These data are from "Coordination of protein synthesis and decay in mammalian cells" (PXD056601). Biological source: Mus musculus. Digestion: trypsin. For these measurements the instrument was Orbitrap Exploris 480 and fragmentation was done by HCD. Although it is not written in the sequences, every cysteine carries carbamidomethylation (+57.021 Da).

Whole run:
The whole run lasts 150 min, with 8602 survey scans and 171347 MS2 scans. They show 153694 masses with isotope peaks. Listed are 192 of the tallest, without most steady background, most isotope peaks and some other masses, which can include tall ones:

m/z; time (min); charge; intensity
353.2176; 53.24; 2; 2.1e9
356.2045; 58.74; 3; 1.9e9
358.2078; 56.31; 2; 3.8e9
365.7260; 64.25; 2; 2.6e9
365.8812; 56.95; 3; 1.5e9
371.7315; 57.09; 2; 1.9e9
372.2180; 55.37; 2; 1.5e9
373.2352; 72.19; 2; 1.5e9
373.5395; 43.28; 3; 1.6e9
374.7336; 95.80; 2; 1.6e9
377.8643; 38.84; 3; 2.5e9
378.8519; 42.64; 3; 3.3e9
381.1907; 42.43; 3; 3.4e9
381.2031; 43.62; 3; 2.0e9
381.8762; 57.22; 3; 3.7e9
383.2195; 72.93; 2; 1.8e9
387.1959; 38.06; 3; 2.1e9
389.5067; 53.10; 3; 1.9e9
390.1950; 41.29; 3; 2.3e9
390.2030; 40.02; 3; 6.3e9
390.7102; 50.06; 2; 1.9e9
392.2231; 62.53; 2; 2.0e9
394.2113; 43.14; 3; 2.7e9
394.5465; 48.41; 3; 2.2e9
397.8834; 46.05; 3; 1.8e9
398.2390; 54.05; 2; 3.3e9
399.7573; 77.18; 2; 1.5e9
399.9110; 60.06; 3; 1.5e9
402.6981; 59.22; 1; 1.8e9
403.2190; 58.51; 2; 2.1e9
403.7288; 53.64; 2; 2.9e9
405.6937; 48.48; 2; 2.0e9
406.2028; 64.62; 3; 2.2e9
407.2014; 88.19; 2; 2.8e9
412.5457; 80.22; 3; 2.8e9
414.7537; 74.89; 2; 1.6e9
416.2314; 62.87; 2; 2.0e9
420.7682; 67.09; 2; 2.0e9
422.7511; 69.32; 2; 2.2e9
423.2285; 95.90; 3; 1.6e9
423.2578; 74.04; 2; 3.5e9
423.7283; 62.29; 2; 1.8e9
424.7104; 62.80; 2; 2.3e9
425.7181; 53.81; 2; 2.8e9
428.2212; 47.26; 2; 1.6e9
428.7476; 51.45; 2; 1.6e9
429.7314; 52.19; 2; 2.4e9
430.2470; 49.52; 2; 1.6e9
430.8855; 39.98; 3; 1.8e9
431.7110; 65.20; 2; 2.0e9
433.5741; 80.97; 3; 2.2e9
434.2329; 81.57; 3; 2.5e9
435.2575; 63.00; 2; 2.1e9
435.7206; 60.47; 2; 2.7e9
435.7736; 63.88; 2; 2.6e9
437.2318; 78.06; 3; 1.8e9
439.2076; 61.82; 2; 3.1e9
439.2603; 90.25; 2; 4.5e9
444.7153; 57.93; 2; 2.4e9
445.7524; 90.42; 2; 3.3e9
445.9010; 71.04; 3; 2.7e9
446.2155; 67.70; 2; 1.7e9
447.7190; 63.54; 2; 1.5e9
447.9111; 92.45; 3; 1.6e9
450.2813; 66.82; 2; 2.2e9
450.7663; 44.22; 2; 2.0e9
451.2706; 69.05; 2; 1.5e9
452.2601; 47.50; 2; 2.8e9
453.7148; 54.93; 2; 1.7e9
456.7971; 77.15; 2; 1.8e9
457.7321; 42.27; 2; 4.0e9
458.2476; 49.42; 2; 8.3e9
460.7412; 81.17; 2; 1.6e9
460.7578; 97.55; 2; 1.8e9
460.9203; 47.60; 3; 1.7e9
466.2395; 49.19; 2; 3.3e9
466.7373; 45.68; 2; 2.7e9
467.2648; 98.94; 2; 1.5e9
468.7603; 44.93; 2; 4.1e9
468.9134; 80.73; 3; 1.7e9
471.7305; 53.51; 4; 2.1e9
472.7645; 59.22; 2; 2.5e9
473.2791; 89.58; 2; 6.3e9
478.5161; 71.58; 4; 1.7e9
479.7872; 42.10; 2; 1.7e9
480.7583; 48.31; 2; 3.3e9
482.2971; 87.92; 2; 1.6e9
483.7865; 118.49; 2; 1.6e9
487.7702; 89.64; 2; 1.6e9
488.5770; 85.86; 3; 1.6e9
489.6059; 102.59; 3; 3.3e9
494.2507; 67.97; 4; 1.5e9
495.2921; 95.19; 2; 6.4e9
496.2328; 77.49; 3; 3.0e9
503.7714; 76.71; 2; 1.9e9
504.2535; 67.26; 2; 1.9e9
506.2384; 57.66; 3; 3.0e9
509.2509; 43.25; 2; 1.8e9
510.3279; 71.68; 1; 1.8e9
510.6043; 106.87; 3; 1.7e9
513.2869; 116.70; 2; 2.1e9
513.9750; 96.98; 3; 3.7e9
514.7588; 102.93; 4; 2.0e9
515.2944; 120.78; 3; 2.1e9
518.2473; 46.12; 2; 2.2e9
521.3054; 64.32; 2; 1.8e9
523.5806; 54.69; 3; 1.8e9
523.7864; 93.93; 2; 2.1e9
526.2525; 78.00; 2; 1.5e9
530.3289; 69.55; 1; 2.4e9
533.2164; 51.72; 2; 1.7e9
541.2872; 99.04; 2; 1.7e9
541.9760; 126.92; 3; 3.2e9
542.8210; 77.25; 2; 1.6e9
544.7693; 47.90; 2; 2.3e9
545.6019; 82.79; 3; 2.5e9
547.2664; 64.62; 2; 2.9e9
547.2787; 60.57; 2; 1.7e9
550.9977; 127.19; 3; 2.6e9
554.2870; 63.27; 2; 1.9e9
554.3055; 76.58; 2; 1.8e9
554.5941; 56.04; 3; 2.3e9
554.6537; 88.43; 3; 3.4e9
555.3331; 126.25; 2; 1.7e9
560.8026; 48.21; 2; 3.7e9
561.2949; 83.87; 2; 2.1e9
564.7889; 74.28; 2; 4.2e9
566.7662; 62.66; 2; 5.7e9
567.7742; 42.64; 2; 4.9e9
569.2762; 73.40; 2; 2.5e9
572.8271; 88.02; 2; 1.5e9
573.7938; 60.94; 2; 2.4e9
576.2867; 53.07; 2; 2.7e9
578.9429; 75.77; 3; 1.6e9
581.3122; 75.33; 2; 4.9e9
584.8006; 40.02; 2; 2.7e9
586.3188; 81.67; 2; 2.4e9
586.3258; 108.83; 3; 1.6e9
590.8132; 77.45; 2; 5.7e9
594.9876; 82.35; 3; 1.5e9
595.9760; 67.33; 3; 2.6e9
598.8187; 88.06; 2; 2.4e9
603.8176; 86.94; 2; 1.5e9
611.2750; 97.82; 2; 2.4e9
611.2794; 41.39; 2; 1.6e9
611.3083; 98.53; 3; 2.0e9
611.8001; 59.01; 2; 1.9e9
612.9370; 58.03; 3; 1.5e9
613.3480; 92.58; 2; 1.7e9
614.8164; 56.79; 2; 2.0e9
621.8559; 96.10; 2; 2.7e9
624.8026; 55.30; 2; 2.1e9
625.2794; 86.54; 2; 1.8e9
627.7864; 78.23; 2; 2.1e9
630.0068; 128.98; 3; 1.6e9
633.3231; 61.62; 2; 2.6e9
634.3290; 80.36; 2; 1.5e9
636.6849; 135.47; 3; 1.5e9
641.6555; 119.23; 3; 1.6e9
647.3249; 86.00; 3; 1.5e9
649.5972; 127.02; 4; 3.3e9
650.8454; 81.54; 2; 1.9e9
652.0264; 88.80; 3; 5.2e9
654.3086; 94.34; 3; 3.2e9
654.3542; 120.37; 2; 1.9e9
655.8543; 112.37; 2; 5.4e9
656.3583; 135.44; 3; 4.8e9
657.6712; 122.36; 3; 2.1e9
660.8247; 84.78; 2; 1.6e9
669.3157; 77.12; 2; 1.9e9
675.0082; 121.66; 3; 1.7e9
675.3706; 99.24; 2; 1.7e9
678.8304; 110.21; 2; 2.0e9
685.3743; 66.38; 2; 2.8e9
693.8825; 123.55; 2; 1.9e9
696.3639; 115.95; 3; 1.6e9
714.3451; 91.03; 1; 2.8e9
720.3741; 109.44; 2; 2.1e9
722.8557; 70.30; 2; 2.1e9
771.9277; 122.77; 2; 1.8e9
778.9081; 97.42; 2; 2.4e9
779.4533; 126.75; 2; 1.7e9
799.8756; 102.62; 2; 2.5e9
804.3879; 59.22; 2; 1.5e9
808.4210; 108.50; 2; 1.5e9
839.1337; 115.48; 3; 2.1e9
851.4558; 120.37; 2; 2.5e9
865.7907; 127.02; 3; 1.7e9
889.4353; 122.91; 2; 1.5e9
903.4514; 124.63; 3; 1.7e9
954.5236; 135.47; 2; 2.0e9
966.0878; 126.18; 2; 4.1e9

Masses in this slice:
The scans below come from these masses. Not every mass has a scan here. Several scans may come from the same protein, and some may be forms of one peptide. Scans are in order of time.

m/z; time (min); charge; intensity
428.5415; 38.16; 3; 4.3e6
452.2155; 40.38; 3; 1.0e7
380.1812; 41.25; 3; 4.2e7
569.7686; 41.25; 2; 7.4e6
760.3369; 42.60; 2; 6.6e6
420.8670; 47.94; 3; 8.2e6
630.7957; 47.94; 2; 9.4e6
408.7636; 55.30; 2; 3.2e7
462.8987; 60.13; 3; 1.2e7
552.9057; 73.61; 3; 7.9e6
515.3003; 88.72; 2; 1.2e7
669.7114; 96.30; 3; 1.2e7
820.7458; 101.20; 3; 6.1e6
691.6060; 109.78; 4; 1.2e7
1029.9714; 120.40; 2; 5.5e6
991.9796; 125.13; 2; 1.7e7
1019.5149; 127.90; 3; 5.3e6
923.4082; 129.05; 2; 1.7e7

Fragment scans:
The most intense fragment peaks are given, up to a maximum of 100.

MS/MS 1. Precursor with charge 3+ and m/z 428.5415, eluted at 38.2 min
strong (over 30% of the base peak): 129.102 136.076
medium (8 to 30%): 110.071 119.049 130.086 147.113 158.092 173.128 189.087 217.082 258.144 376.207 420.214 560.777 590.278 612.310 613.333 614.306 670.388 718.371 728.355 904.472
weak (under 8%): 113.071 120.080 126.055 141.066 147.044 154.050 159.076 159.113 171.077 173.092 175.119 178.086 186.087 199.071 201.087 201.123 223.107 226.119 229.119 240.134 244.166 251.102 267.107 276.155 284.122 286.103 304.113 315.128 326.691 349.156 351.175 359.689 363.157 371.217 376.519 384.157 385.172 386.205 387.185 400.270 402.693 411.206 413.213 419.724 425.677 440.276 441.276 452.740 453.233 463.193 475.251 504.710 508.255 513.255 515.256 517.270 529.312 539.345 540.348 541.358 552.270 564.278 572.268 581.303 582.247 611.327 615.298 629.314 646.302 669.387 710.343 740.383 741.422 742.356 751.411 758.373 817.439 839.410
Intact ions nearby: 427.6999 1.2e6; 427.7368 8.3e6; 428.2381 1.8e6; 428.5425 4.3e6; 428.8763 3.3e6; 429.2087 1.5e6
Match: YSESVKDAQEK (almost certain, 99%)
Protein: Tropomyosin beta chain (Tpm2, P58774)
Ions assigned:
- 147.113: y1 +K
- 276.155: y2 +E
- 475.251: y4 +AQ
- 590.278: y5 +D
- 718.371: y6 +K
- 359.689: y6^2+
- 817.439: y7 +V
- 904.472: y8 +S
- 452.740: y8^2+
- 560.777: y10^2+ +SE
- 251.102: b2 +YS
- 129.102: y1-H2O
- 130.086: y1-NH3
- 258.144: y2-H2O
- 386.205: y3-H2O
- 387.185: y3-NH3
- 572.268: y5-H2O
- 351.175: y6-NH3^2+
- 508.255: y9-H2O^2+
- 223.107: a2
- 286.103: internal-SES-H2O
- 304.113: internal-SES
- 315.128: internal-DAQ
- 136.076: immonium Y

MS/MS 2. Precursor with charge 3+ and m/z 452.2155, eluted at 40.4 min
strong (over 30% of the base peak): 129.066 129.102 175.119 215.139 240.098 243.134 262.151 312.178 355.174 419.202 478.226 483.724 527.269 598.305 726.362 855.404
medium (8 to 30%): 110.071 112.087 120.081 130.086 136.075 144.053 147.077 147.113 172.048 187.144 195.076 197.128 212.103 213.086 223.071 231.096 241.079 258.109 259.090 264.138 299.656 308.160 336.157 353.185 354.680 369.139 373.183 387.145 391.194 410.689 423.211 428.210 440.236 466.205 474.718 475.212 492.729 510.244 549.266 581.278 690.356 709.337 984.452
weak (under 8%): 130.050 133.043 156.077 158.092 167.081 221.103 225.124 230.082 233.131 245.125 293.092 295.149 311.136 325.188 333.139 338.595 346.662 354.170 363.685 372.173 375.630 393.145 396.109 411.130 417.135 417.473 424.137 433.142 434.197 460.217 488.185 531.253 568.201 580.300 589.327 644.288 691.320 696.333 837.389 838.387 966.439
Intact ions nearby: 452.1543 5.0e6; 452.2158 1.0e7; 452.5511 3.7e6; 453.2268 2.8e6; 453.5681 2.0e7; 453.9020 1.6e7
Match: EQLEEQASQHR (almost certain, 99%)
Protein: CAP-Gly domain-containing linker protein 2 (Clip2, Q9Z0H8)
Ions assigned:
- 175.119: y1 +R
- 312.178: y2 +H
- 440.236: y3 +Q
- 527.269: y4 +S
- 264.138: y4^2+
- 598.305: y5 +A
- 299.656: y5^2+
- 726.362: y6 +Q
- 363.685: y6^2+
- 855.404: y7 +E
- 428.210: y7^2+
- 984.452: y8 +E
- 492.729: y8^2+
- 549.266: y9^2+ +L
- 258.109: b2 +EQ
- 158.092: y1-NH3
- 295.149: y2-NH3
- 423.211: y3-NH3
- 510.244: y4-NH3
- 580.300: y5-H2O
- 581.278: y5-NH3
- 709.337: y6-NH3
- 354.680: y6-H2O^2+
- 355.174: y6-NH3^2+
- 837.389: y7-H2O
- 838.387: y7-NH3
- 419.202: y7-H2O^2+
- 966.439: y8-H2O
- 483.724: y8-H2O^2+
- 240.098: b2-H2O
- 241.079: b2-NH3
- 353.185: b3-H2O
- 354.170: b3-NH3
- 215.139: internal-LE-CO
- 225.124: internal-LE-H2O
- 231.096: internal-EE-CO
- 243.134: internal-LE
- 259.090: internal-EE
- 110.071: immonium H
- 112.087: immonium R-NH3

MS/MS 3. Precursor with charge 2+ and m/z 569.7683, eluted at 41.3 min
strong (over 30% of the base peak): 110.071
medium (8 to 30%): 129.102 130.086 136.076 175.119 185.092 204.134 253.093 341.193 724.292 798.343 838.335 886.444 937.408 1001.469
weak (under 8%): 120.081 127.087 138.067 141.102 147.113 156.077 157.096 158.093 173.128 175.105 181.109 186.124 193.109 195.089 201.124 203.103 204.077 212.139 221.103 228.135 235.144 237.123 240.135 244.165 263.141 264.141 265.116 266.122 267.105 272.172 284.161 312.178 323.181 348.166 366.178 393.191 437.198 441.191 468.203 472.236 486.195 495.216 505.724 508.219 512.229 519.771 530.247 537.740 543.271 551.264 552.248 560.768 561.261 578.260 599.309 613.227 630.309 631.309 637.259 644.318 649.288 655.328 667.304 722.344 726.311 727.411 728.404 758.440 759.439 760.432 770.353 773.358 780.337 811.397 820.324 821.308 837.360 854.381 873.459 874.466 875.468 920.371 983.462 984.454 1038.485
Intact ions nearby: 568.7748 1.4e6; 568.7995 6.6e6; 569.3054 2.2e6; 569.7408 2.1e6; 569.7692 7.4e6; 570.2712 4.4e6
Match: HDLETAMHGK (almost certain, 99%)
Protein: CAP-Gly domain-containing linker protein 2 (Clip2, Q9Z0H8)
Ions assigned:
- 147.113: y1 +K
- 204.134: y2 +G
- 341.193: y3 +H
- 472.236: y4 +M
- 543.271: y5 +A
- 644.318: y6 +T
- 773.358: y7 +E
- 886.444: y8 +L
- 1001.469: y9 +D
- 253.093: b2 +HD
- 366.178: b3 +L
- 495.216: b4 +E
- 667.304: b6 +TA
- 798.343: b7 +M
- 468.203: b8^2+ +H
- 129.102: y1-H2O
- 130.086: y1-NH3
- 186.124: y2-H2O
- 323.181: y3-H2O
- 983.462: y9-H2O
- 984.454: y9-NH3
- 348.166: b3-H2O
- 578.260: b5-H2O
- 649.288: b6-H2O
- 780.337: b7-H2O
- 770.353: a7
- 560.768: prec-H2O^2+
- 195.089: internal-HG
- 441.191: internal-TAMH
- 110.071: immonium H

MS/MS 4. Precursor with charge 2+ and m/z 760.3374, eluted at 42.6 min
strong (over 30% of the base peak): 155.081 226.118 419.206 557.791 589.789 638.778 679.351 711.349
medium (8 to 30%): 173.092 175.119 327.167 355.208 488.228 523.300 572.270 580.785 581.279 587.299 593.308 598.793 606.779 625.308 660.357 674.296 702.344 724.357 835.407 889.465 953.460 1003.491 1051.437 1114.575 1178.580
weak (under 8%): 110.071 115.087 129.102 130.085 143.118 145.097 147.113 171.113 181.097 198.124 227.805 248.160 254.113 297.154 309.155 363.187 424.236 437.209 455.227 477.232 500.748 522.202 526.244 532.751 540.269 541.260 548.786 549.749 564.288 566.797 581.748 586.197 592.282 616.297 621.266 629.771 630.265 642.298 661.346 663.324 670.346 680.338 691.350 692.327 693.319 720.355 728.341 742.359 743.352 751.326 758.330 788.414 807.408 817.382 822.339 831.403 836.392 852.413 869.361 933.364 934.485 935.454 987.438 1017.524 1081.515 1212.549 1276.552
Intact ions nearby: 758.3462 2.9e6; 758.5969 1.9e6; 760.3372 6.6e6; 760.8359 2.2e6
Match: not identified

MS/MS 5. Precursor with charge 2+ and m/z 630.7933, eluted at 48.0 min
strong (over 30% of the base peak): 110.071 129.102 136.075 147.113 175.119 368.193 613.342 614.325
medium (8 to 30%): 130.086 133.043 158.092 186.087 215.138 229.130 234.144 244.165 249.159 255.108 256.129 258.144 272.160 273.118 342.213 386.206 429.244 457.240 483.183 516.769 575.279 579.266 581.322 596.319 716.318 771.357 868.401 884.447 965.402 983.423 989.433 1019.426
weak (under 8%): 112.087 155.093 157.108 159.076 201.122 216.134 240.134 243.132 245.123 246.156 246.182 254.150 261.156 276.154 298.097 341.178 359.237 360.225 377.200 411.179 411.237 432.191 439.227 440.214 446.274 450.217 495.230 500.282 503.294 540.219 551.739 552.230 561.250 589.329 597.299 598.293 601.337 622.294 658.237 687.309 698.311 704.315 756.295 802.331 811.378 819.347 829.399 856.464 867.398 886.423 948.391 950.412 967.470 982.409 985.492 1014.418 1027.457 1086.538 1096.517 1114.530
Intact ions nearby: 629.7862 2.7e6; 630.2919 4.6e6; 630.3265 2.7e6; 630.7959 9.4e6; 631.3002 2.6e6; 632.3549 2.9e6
Match: TGICIHETDSK (highly likely, 90%)
Protein: RING finger protein unkempt homolog (Unk, Q8BL48)
Ions assigned:
- 147.113: y1 +K
- 234.144: y2 +S
- 450.217: y4 +TD
- 579.266: y5 +E
- 716.318: y6 +H
- 829.399: y7 +I
- 989.433: y8 +C
- 495.230: y8^2+
- 159.076: b2 +TG
- 272.160: b3 +I
- 432.191: b4 +C
- 811.378: b7 +IHE
- 1027.457: b9 +TD
- 129.102: y1-H2O
- 130.086: y1-NH3
- 216.134: y2-H2O
- 561.250: y5-H2O
- 698.311: y6-H2O
- 254.150: b3-H2O
- 244.165: a3
- 622.294: prec-NH3^2+
- 411.179: internal-CIH
- 483.183: internal-HETD
- 110.071: immonium H
- 133.043: immonium C(cam)
Another precursor seems to contribute: ELAEDEPSTDR [z=2] - y1 175.119, b2 243.132, y5 575.279, y7 819.347, y8 948.391, y9 1019.426

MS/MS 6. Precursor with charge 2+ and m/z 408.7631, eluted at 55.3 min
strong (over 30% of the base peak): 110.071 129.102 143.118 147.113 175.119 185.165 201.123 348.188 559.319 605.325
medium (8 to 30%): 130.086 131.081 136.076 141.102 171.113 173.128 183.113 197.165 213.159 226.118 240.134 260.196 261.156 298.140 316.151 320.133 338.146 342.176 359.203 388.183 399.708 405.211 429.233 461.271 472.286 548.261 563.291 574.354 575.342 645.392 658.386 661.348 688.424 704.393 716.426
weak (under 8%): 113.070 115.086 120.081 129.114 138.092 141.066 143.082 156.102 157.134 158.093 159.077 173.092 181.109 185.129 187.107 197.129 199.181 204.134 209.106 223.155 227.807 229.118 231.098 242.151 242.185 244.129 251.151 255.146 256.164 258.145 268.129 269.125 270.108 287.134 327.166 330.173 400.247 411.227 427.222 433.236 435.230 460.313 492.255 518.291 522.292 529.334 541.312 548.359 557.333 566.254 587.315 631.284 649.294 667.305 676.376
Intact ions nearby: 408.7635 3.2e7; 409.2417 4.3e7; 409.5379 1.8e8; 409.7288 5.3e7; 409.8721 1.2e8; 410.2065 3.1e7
Match: KIDSLLK (more likely than not, 75%); KLDSLLK (less likely, 10%)
The sequence fits with Ile and with Leu.
Protein: CAP-Gly domain-containing linker protein 2 (Clip2, Q9Z0H8) (or a close relative)
Ions assigned (top candidate):
- 147.113: y1 +K
- 260.196: y2 +L
- 460.313: y4 +SL
- 575.342: y5 +D
- 688.424: y6 +I
- 242.185: b2 +KI
- 557.333: b5 +DSL
- 129.102: y1-H2O
- 130.086: y1-NH3
- 427.222: b4-NH3
- 529.334: a5
- 400.247: prec-NH3^2+
Another precursor seems to contribute: AALAGYPR [z=2] - b2 143.082, y1 175.119, b3 256.164, y4 492.255, y5 563.291, y6 676.376

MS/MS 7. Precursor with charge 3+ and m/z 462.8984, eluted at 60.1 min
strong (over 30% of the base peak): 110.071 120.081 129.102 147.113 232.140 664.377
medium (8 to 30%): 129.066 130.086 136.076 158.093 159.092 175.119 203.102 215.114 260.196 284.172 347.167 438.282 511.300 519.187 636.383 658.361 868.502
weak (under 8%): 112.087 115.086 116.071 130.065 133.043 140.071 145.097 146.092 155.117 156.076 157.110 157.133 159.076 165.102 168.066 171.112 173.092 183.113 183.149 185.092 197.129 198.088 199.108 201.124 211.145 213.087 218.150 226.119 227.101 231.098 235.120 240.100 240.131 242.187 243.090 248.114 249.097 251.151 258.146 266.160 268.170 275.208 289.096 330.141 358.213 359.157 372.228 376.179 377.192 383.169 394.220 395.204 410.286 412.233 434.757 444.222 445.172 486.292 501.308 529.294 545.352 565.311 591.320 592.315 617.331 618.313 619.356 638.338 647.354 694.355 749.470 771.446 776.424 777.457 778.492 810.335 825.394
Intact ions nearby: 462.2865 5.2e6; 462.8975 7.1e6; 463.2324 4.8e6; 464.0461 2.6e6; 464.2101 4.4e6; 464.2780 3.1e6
Match: TEQCPLFVQHK (almost certain, 99%)
Protein: RING finger protein unkempt homolog (Unk, Q8BL48)
Ions assigned:
- 147.113: y1 +K
- 284.172: y2 +H
- 412.233: y3 +Q
- 511.300: y4 +V
- 658.361: y5 +F
- 771.446: y6 +L
- 868.502: y7 +P
- 434.757: y7^2+
- 231.098: b2 +TE
- 359.157: b3 +Q
- 519.187: b4 +C
- 129.102: y1-H2O
- 130.086: y1-NH3
- 266.160: y2-H2O
- 394.220: y3-H2O
- 395.204: y3-NH3
- 213.087: b2-H2O
- 203.102: a2
- 358.213: internal-PLF
- 110.071: immonium H
- 120.081: immonium F
- 133.043: immonium C(cam)

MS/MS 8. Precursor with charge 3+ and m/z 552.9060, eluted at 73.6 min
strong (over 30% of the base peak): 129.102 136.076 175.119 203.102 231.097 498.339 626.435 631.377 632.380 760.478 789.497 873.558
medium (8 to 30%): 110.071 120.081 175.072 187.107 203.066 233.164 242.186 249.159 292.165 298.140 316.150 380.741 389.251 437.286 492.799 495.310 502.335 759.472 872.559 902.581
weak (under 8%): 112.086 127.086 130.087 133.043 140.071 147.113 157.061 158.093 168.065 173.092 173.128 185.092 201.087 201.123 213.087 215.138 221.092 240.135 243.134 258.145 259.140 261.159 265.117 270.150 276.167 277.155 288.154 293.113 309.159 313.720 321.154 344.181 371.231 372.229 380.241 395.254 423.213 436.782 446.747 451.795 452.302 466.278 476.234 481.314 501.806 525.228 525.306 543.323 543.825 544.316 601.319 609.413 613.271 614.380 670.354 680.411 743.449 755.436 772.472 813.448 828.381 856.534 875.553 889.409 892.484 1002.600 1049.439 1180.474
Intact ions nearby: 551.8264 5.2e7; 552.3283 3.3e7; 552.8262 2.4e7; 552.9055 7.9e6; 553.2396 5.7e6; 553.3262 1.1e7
Match: LYEAMCEFHEAEK (highly likely, 90%)
Protein: RNA polymerase-associated protein CTR9 homolog (Ctr9, Q62018)
Ions assigned:
- 147.113: y1 +K
- 476.234: y4 +EAE
- 889.409: y7 +EFH
- 1049.439: y8 +C
- 525.228: y8^2+
- 1180.474: y9 +M
- 277.155: b2 +LY
- 129.102: y1-H2O
- 130.087: y1-NH3
- 258.145: y2-H2O
- 259.140: b2-H2O
- 249.159: a2
- 110.071: immonium H
- 120.081: immonium F
- 133.043: immonium C(cam)
- 136.076: immonium Y
Another precursor seems to contribute: TELKELLTR [z=2] - y1 175.119, b2 231.097, y2 276.167, b3 344.181, y3 389.251, y4 502.335, b5 601.319, y5 631.377, y6 759.472, y7 872.559

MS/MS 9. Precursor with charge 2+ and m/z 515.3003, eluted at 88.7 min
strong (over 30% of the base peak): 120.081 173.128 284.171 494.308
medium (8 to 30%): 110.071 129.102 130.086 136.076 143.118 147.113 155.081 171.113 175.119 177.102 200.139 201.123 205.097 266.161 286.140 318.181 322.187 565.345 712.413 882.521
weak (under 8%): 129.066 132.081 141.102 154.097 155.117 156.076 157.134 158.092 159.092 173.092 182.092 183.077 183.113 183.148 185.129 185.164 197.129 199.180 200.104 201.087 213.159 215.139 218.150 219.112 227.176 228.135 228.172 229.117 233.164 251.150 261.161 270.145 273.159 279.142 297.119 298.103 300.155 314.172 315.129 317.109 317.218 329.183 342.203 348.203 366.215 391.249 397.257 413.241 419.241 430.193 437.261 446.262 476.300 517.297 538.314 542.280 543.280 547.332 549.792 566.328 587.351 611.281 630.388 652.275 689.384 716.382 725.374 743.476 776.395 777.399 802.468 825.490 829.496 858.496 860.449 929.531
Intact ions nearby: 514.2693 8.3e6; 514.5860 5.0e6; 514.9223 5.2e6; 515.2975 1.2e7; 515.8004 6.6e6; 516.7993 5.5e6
Match: FGLFAPIHK (highly likely, 90%)
Protein: CAP-Gly domain-containing linker protein 2 (Clip2, Q9Z0H8)
Ions assigned:
- 147.113: y1 +K
- 284.171: y2 +H
- 397.257: y3 +I
- 494.308: y4 +P
- 565.345: y5 +A
- 712.413: y6 +F
- 825.490: y7 +L
- 882.521: y8 +G
- 205.097: b2 +FG
- 318.181: b3 +L
- 129.102: y1-H2O
- 130.086: y1-NH3
- 266.161: y2-H2O
- 476.300: y4-H2O
- 177.102: a2
- 143.118: internal-GL-CO
- 171.113: internal-GL
- 219.112: internal-FA
- 233.164: internal-LF-CO
- 251.150: internal-IH
- 261.161: internal-LF
- 348.203: internal-PIH
- 419.241: internal-APIH
- 110.071: immonium H
- 120.081: immonium F

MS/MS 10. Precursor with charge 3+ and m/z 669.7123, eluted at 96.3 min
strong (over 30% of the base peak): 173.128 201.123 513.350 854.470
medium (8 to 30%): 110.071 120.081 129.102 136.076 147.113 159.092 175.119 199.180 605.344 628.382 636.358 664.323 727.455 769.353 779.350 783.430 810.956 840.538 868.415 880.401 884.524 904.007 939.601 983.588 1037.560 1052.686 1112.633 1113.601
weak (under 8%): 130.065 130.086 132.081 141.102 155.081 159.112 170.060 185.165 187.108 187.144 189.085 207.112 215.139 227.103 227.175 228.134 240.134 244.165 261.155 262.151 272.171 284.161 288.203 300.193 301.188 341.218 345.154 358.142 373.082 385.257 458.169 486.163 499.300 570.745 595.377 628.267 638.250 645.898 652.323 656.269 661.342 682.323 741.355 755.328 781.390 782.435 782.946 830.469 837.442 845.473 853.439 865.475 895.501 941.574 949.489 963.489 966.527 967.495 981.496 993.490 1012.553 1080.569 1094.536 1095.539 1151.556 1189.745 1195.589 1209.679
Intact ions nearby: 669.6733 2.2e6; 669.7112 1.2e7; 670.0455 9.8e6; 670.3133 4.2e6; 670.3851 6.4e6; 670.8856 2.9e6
Match: not identified

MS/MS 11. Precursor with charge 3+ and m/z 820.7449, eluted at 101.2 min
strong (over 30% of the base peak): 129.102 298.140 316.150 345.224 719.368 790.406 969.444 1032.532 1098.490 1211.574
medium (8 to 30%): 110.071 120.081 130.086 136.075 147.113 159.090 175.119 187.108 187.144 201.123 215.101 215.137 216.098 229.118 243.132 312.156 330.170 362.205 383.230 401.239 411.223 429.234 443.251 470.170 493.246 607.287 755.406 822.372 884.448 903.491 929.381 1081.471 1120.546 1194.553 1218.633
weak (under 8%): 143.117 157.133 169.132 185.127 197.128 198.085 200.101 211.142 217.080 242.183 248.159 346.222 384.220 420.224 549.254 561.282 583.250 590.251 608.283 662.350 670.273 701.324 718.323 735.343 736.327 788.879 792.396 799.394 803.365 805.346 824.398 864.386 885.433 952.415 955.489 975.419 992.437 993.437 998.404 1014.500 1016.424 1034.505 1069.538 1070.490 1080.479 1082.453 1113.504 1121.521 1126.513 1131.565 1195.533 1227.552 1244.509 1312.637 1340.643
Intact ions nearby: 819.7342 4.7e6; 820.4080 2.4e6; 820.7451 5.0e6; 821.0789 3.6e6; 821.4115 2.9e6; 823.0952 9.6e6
Match: LRQELDEANGTIKQWEESWK (highly likely, 90%); ALKPPCDLSMQSVEIAGTTDGIR via the M+1 peak (less likely, 5%)
More than one sequence is compatible with the scan.
Protein: RING finger protein unkempt homolog (Unk, Q8BL48)
Ions assigned (top candidate):
- 147.113: y1 +K
- 420.224: y3 +SW
- 864.386: y6 +WEE
- 992.437: y7 +Q
- 1120.546: y8 +K
- 788.879: y13^2+
- 755.406: b6
- 884.448: b7 +E
- 955.489: b8 +A
- 1069.538: b9 +N
- 129.102: y1-H2O
- 130.086: y1-NH3
- 975.419: y7-NH3
- 790.406: b14-NH3^2+
- 159.090: immonium W
- 993.437: y7 isotope
Another precursor seems to contribute: VDTILEFSQNMNTK [z=2] - b2 215.101, y2 248.159, b3 316.150, y3 362.205, b4 429.234, y4 493.246, y5 607.287, y6 735.343, y7 822.372, y8 969.444, y9 1098.490, y10 1211.574

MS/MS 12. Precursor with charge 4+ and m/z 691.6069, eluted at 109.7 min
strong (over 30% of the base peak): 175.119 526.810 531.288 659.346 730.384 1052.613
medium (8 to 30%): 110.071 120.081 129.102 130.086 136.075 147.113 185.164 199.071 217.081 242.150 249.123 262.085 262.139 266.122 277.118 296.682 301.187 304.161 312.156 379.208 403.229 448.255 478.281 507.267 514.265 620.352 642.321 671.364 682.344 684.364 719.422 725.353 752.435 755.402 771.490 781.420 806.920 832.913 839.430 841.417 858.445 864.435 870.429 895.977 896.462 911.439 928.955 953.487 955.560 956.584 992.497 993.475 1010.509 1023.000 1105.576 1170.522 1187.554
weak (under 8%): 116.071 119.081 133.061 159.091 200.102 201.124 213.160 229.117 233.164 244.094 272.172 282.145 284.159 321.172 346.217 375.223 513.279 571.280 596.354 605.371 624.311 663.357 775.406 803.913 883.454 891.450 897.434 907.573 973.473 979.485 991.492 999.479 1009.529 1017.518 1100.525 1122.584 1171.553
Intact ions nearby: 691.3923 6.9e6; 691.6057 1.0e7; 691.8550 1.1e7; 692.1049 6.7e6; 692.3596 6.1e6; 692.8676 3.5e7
Match: LQHQLVSTEDALRDALN[Deamidated]QAQQVER (almost certain, 98%)
Protein: CAP-Gly domain-containing linker protein 2 (Clip2, Q9Z0H8)
Ions assigned:
- 175.119: y1 +R
- 304.161: y2 +E
- 403.229: y3 +V
- 531.288: y4 +Q
- 659.346: y5 +Q
- 730.384: y6 +A
- 858.445: y7 +Q
- 973.473: y8 +N[Deamidated]
- 806.920: y14^2+
- 864.435: y15^2+ +D
- 928.955: y16^2+ +E
- 979.485: y17^2+ +T
- 1023.000: y18^2+ +S
- 841.417: y22^3+
- 242.150: b2 +LQ
- 379.208: b3 +H
- 507.267: b4 +Q
- 620.352: b5 +L
- 719.422: b6 +V
- 803.913: b14^2+
- 839.430: b15^2+ +A
- 895.977: b16^2+ +L
- 953.487: b17^2+ +N[Deamidated]
- 1017.518: b18^2+ +Q
- 513.279: y4-H2O
- 514.265: y4-NH3
- 642.321: y5-NH3
- 321.172: y5-H2O^2+
- 110.071: immonium H

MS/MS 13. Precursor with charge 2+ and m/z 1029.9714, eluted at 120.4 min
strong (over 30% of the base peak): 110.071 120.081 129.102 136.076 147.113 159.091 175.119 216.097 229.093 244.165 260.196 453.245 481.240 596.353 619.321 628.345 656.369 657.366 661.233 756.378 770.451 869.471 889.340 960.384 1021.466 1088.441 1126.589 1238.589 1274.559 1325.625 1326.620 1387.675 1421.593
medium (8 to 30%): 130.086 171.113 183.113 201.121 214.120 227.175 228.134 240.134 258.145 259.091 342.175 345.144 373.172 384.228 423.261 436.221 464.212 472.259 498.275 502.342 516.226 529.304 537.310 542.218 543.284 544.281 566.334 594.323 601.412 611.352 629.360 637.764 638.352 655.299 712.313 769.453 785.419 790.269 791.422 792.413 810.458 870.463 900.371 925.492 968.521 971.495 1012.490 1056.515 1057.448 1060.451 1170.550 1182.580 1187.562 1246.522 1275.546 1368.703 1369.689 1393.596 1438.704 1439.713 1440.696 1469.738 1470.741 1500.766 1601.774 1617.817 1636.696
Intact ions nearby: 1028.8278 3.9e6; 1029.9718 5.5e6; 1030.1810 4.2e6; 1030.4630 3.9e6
Match: GRDCGDEVAQWFTNYLK (almost certain, 99%)
Protein: Mitochondrial amidoxime reducing component 2 (Mtarc2, Q922Q1)
Ions assigned:
- 147.113: y1 +K
- 260.196: y2 +L
- 423.261: y3 +Y
- 537.310: y4 +N
- 638.352: y5 +T
- 785.419: y6 +F
- 971.495: y7 +W
- 661.233: b6
- 790.269: b7 +E
- 889.340: b8 +V
- 960.384: b9 +A
- 1088.441: b10 +Q
- 637.764: b11^2+ +W
- 1421.593: b12 +F
- 1636.696: b14 +TN
- 900.371: b15^2+ +Y
- 129.102: y1-H2O
- 130.086: y1-NH3
- 1060.451: a10
- 1393.596: a12
- 1021.466: prec-NH3^2+
- 120.081: immonium F
- 136.076: immonium Y
- 159.091: immonium W

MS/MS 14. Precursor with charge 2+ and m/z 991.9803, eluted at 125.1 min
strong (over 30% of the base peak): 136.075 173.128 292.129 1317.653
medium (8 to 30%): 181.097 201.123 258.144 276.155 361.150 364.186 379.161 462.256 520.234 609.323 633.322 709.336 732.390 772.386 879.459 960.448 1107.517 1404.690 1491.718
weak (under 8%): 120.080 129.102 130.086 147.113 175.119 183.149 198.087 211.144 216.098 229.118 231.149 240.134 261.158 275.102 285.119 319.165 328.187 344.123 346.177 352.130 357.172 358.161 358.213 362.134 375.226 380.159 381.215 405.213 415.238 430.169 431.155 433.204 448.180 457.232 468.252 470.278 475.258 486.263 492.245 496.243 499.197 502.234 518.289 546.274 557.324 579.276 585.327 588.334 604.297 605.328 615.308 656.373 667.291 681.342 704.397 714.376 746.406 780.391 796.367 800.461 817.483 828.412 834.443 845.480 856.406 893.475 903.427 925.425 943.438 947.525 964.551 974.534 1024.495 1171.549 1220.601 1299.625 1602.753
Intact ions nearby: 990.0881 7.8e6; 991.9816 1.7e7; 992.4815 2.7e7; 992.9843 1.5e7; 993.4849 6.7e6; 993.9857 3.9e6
Match: SIYQSSPLFGMYFSVEK (almost certain, 99%)
Protein: Mitochondrial amidoxime reducing component 2 (Mtarc2, Q922Q1)
Ions assigned:
- 147.113: y1 +K
- 276.155: y2 +E
- 375.226: y3 +V
- 462.256: y4 +S
- 609.323: y5 +F
- 772.386: y6 +Y
- 903.427: y7 +M
- 960.448: y8 +G
- 1107.517: y9 +F
- 1220.601: y10 +L
- 1317.653: y11 +P
- 1404.690: y12 +S
- 1491.718: y13 +S
- 201.123: b2 +SI
- 364.186: b3 +Y
- 492.245: b4 +Q
- 579.276: b5 +S
- 129.102: y1-H2O
- 130.086: y1-NH3
- 258.144: y2-H2O
- 1602.753: y14-NH3
- 346.177: b3-H2O
- 173.128: a2
- 183.149: internal-PL-CO
- 198.087: internal-QS-H2O
- 211.144: internal-PL
- 216.098: internal-QS
- 229.118: internal-VE
- 261.158: internal-LF
- 292.129: internal-YQ
- 352.130: internal-GMY
- 358.213: internal-PLF
- 361.150: internal-YQS-H2O
- 379.161: internal-YQS
- 405.213: internal-IYQ
- 499.197: internal-FGMY
- 546.274: internal-PLFGM
- 709.336: internal-PLFGMY
- 120.080: immonium F
- 136.075: immonium Y

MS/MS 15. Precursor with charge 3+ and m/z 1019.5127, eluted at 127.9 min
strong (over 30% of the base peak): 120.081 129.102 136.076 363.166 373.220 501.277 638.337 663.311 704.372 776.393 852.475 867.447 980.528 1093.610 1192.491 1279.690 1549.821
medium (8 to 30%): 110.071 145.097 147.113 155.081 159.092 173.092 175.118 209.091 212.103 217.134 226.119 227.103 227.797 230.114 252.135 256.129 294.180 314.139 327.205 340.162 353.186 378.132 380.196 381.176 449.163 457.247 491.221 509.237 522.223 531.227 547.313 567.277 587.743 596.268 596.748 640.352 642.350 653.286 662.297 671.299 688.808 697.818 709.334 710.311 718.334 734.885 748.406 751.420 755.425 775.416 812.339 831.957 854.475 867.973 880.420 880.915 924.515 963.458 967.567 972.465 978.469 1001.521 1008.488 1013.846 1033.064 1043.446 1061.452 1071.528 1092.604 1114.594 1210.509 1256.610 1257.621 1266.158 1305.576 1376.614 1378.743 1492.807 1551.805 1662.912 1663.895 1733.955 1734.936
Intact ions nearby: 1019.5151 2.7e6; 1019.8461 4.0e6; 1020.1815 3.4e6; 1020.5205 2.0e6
Match: QPATQSDTYSMLALGNVWLQTLHQPTR (almost certain, 99%)
Protein: RNA polymerase-associated protein CTR9 homolog (Ctr9, Q62018)
Ions assigned:
- 175.118: y1 +R
- 373.220: y3 +PT
- 501.277: y4 +Q
- 638.337: y5 +H
- 751.420: y6 +L
- 852.475: y7 +T
- 980.528: y8 +Q
- 1093.610: y9 +L
- 547.313: y9^2+
- 1279.690: y10 +W
- 640.352: y10^2+
- 1378.743: y11 +V
- 1492.807: y12 +N
- 1549.821: y13 +G
- 775.416: y13^2+
- 1662.912: y14 +L
- 831.957: y14^2+
- 1733.955: y15 +A
- 1033.064: y18^2+ +SML
- 1114.594: y19^2+ +Y
- 1266.158: y22^2+ +SDT
- 226.119: b2 +QP
- 1210.509: b11
- 1257.621: y22-NH3^2+
- 209.091: b2-NH3
- 380.196: b4-H2O
- 381.176: b4-NH3
- 509.237: b5-NH3
- 596.268: b6-NH3
- 710.311: b7-H2O
- 812.339: b8-NH3
- 1061.452: b10-H2O
- 1192.491: b11-H2O
- 1305.576: b12-H2O
- 1376.614: b13-H2O
- 1013.846: prec-NH3^3+
- 145.097: internal-AT-CO
- 155.081: internal-AT-H2O
- 173.092: internal-AT
- 212.103: internal-TQ-H2O
- 230.114: internal-TQ
- 110.071: immonium H
- 136.076: immonium Y
- 159.092: immonium W

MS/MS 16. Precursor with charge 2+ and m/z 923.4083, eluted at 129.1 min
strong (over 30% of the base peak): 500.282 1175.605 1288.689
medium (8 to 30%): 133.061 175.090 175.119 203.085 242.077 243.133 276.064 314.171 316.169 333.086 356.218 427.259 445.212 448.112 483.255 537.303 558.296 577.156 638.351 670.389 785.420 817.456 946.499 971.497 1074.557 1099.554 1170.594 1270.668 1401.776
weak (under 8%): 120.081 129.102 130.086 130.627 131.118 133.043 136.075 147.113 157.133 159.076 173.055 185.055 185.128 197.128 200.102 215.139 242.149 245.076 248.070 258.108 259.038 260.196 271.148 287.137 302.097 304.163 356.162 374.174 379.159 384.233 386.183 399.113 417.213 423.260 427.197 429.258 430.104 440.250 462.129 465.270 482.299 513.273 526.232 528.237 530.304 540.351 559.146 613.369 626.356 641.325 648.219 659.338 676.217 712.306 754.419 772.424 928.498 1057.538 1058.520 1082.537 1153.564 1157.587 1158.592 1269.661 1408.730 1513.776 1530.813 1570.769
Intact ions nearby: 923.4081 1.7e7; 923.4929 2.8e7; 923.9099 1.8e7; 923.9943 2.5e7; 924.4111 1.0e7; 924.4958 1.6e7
Against scan 13, this peptide measures about 213.13 Da lighter. The peaks in common include scan 13's y1, y2, y3, y4, y5, y6 and y7. Shifted by that mass: scan 13's b6 to 448.112 (b4 here), b7 to 577.156 (b5 here), b8 to 676.217 (b6 here).
Match: DCGDEVAQWFTNYLK (almost certain, 99%)
Protein: Mitochondrial amidoxime reducing component 2 (Mtarc2, Q922Q1)
Ions assigned:
- 147.113: y1 +K
- 260.196: y2 +L
- 423.260: y3 +Y
- 537.303: y4 +N
- 638.351: y5 +T
- 785.420: y6 +F
- 971.497: y7 +W
- 1099.554: y8 +Q
- 1170.594: y9 +A
- 1269.661: y10 +V
- 276.064: b2 +DC
- 333.086: b3 +G
- 448.112: b4 +D
- 577.156: b5 +E
- 676.217: b6 +V
- 129.102: y1-H2O
- 130.086: y1-NH3
- 1082.537: y8-NH3
- 1153.564: y9-NH3
- 430.104: b4-H2O
- 559.146: b5-H2O
- 248.070: a2
- 302.097: internal-GDE
- 379.159: internal-TNY
- 386.183: internal-AQW
- 462.129: internal-CGDE
- 526.232: internal-FTNY
- 120.081: immonium F
- 133.043: immonium C(cam)
- 136.075: immonium Y
- 1270.668: y10 isotope
Another precursor seems to contribute: MALELLTQEFGIPVER [z=2] - y1 175.119, b2 203.085, y2 304.163, b3 316.169, b4 445.212, y4 500.282, b5 558.296, y5 613.369, y6 670.389, b7 772.424, y7 817.456, y8 946.499, y9 1074.557, y10 1175.605, y11 1288.689, y12 1401.776, y13 1530.813

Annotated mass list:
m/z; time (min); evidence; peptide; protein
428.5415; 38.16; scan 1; YSESVKDAQEK; Tpm2
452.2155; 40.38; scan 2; EQLEEQASQHR; Clip2
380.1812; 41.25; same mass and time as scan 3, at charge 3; HDLETAMHGK; Clip2
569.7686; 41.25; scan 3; HDLETAMHGK; Clip2
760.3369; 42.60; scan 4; unknown; -
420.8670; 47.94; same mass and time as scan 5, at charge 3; TGICIHETDSK; Unk
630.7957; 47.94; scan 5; TGICIHETDSK; Unk
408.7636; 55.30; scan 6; KIDSLLK (I or L uncertain); Clip2 (or a close relative)
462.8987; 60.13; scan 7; TEQCPLFVQHK; Unk
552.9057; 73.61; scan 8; LYEAMCEFHEAEK; Ctr9
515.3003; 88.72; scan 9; FGLFAPIHK; Clip2
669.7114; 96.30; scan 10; unknown; -
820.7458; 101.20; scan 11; LRQELDEANGTIKQWEESWK; Unk
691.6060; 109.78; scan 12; LQHQLVSTEDALRDALN[Deamidated]QAQQVER; Clip2
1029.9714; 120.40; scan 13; GRDCGDEVAQWFTNYLK; Mtarc2
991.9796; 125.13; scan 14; SIYQSSPLFGMYFSVEK; Mtarc2
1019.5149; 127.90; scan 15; QPATQSDTYSMLALGNVWLQTLHQPTR; Ctr9
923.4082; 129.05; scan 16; DCGDEVAQWFTNYLK; Mtarc2

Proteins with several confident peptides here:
- Scans 2, 3, 6, 9 and 12: 5 peptides of CAP-Gly domain-containing linker protein 2 (Clip2, Q9Z0H8). These scans cover residues 277-285, 672-681, 706-716, 867-873 and 987-1010 of its 1047 residues. 1 of the peptides could also come from a close relative.
- Scans 5, 7 and 11: 3 peptides of RING finger protein unkempt homolog (Unk, Q8BL48). These scans cover residues 42-52, 127-137 and 650-669 of its 810 residues.
- Scans 8 and 15: 2 peptides of RNA polymerase-associated protein CTR9 homolog (Ctr9, Q62018). These scans cover residues 506-518 and 594-620 of its 1173 residues.
- Scans 13, 14 and 16: 3 peptides of Mitochondrial amidoxime reducing component 2 (Mtarc2, Q922Q1). These scans cover residues 157-173 and 307-323 of its 338 residues.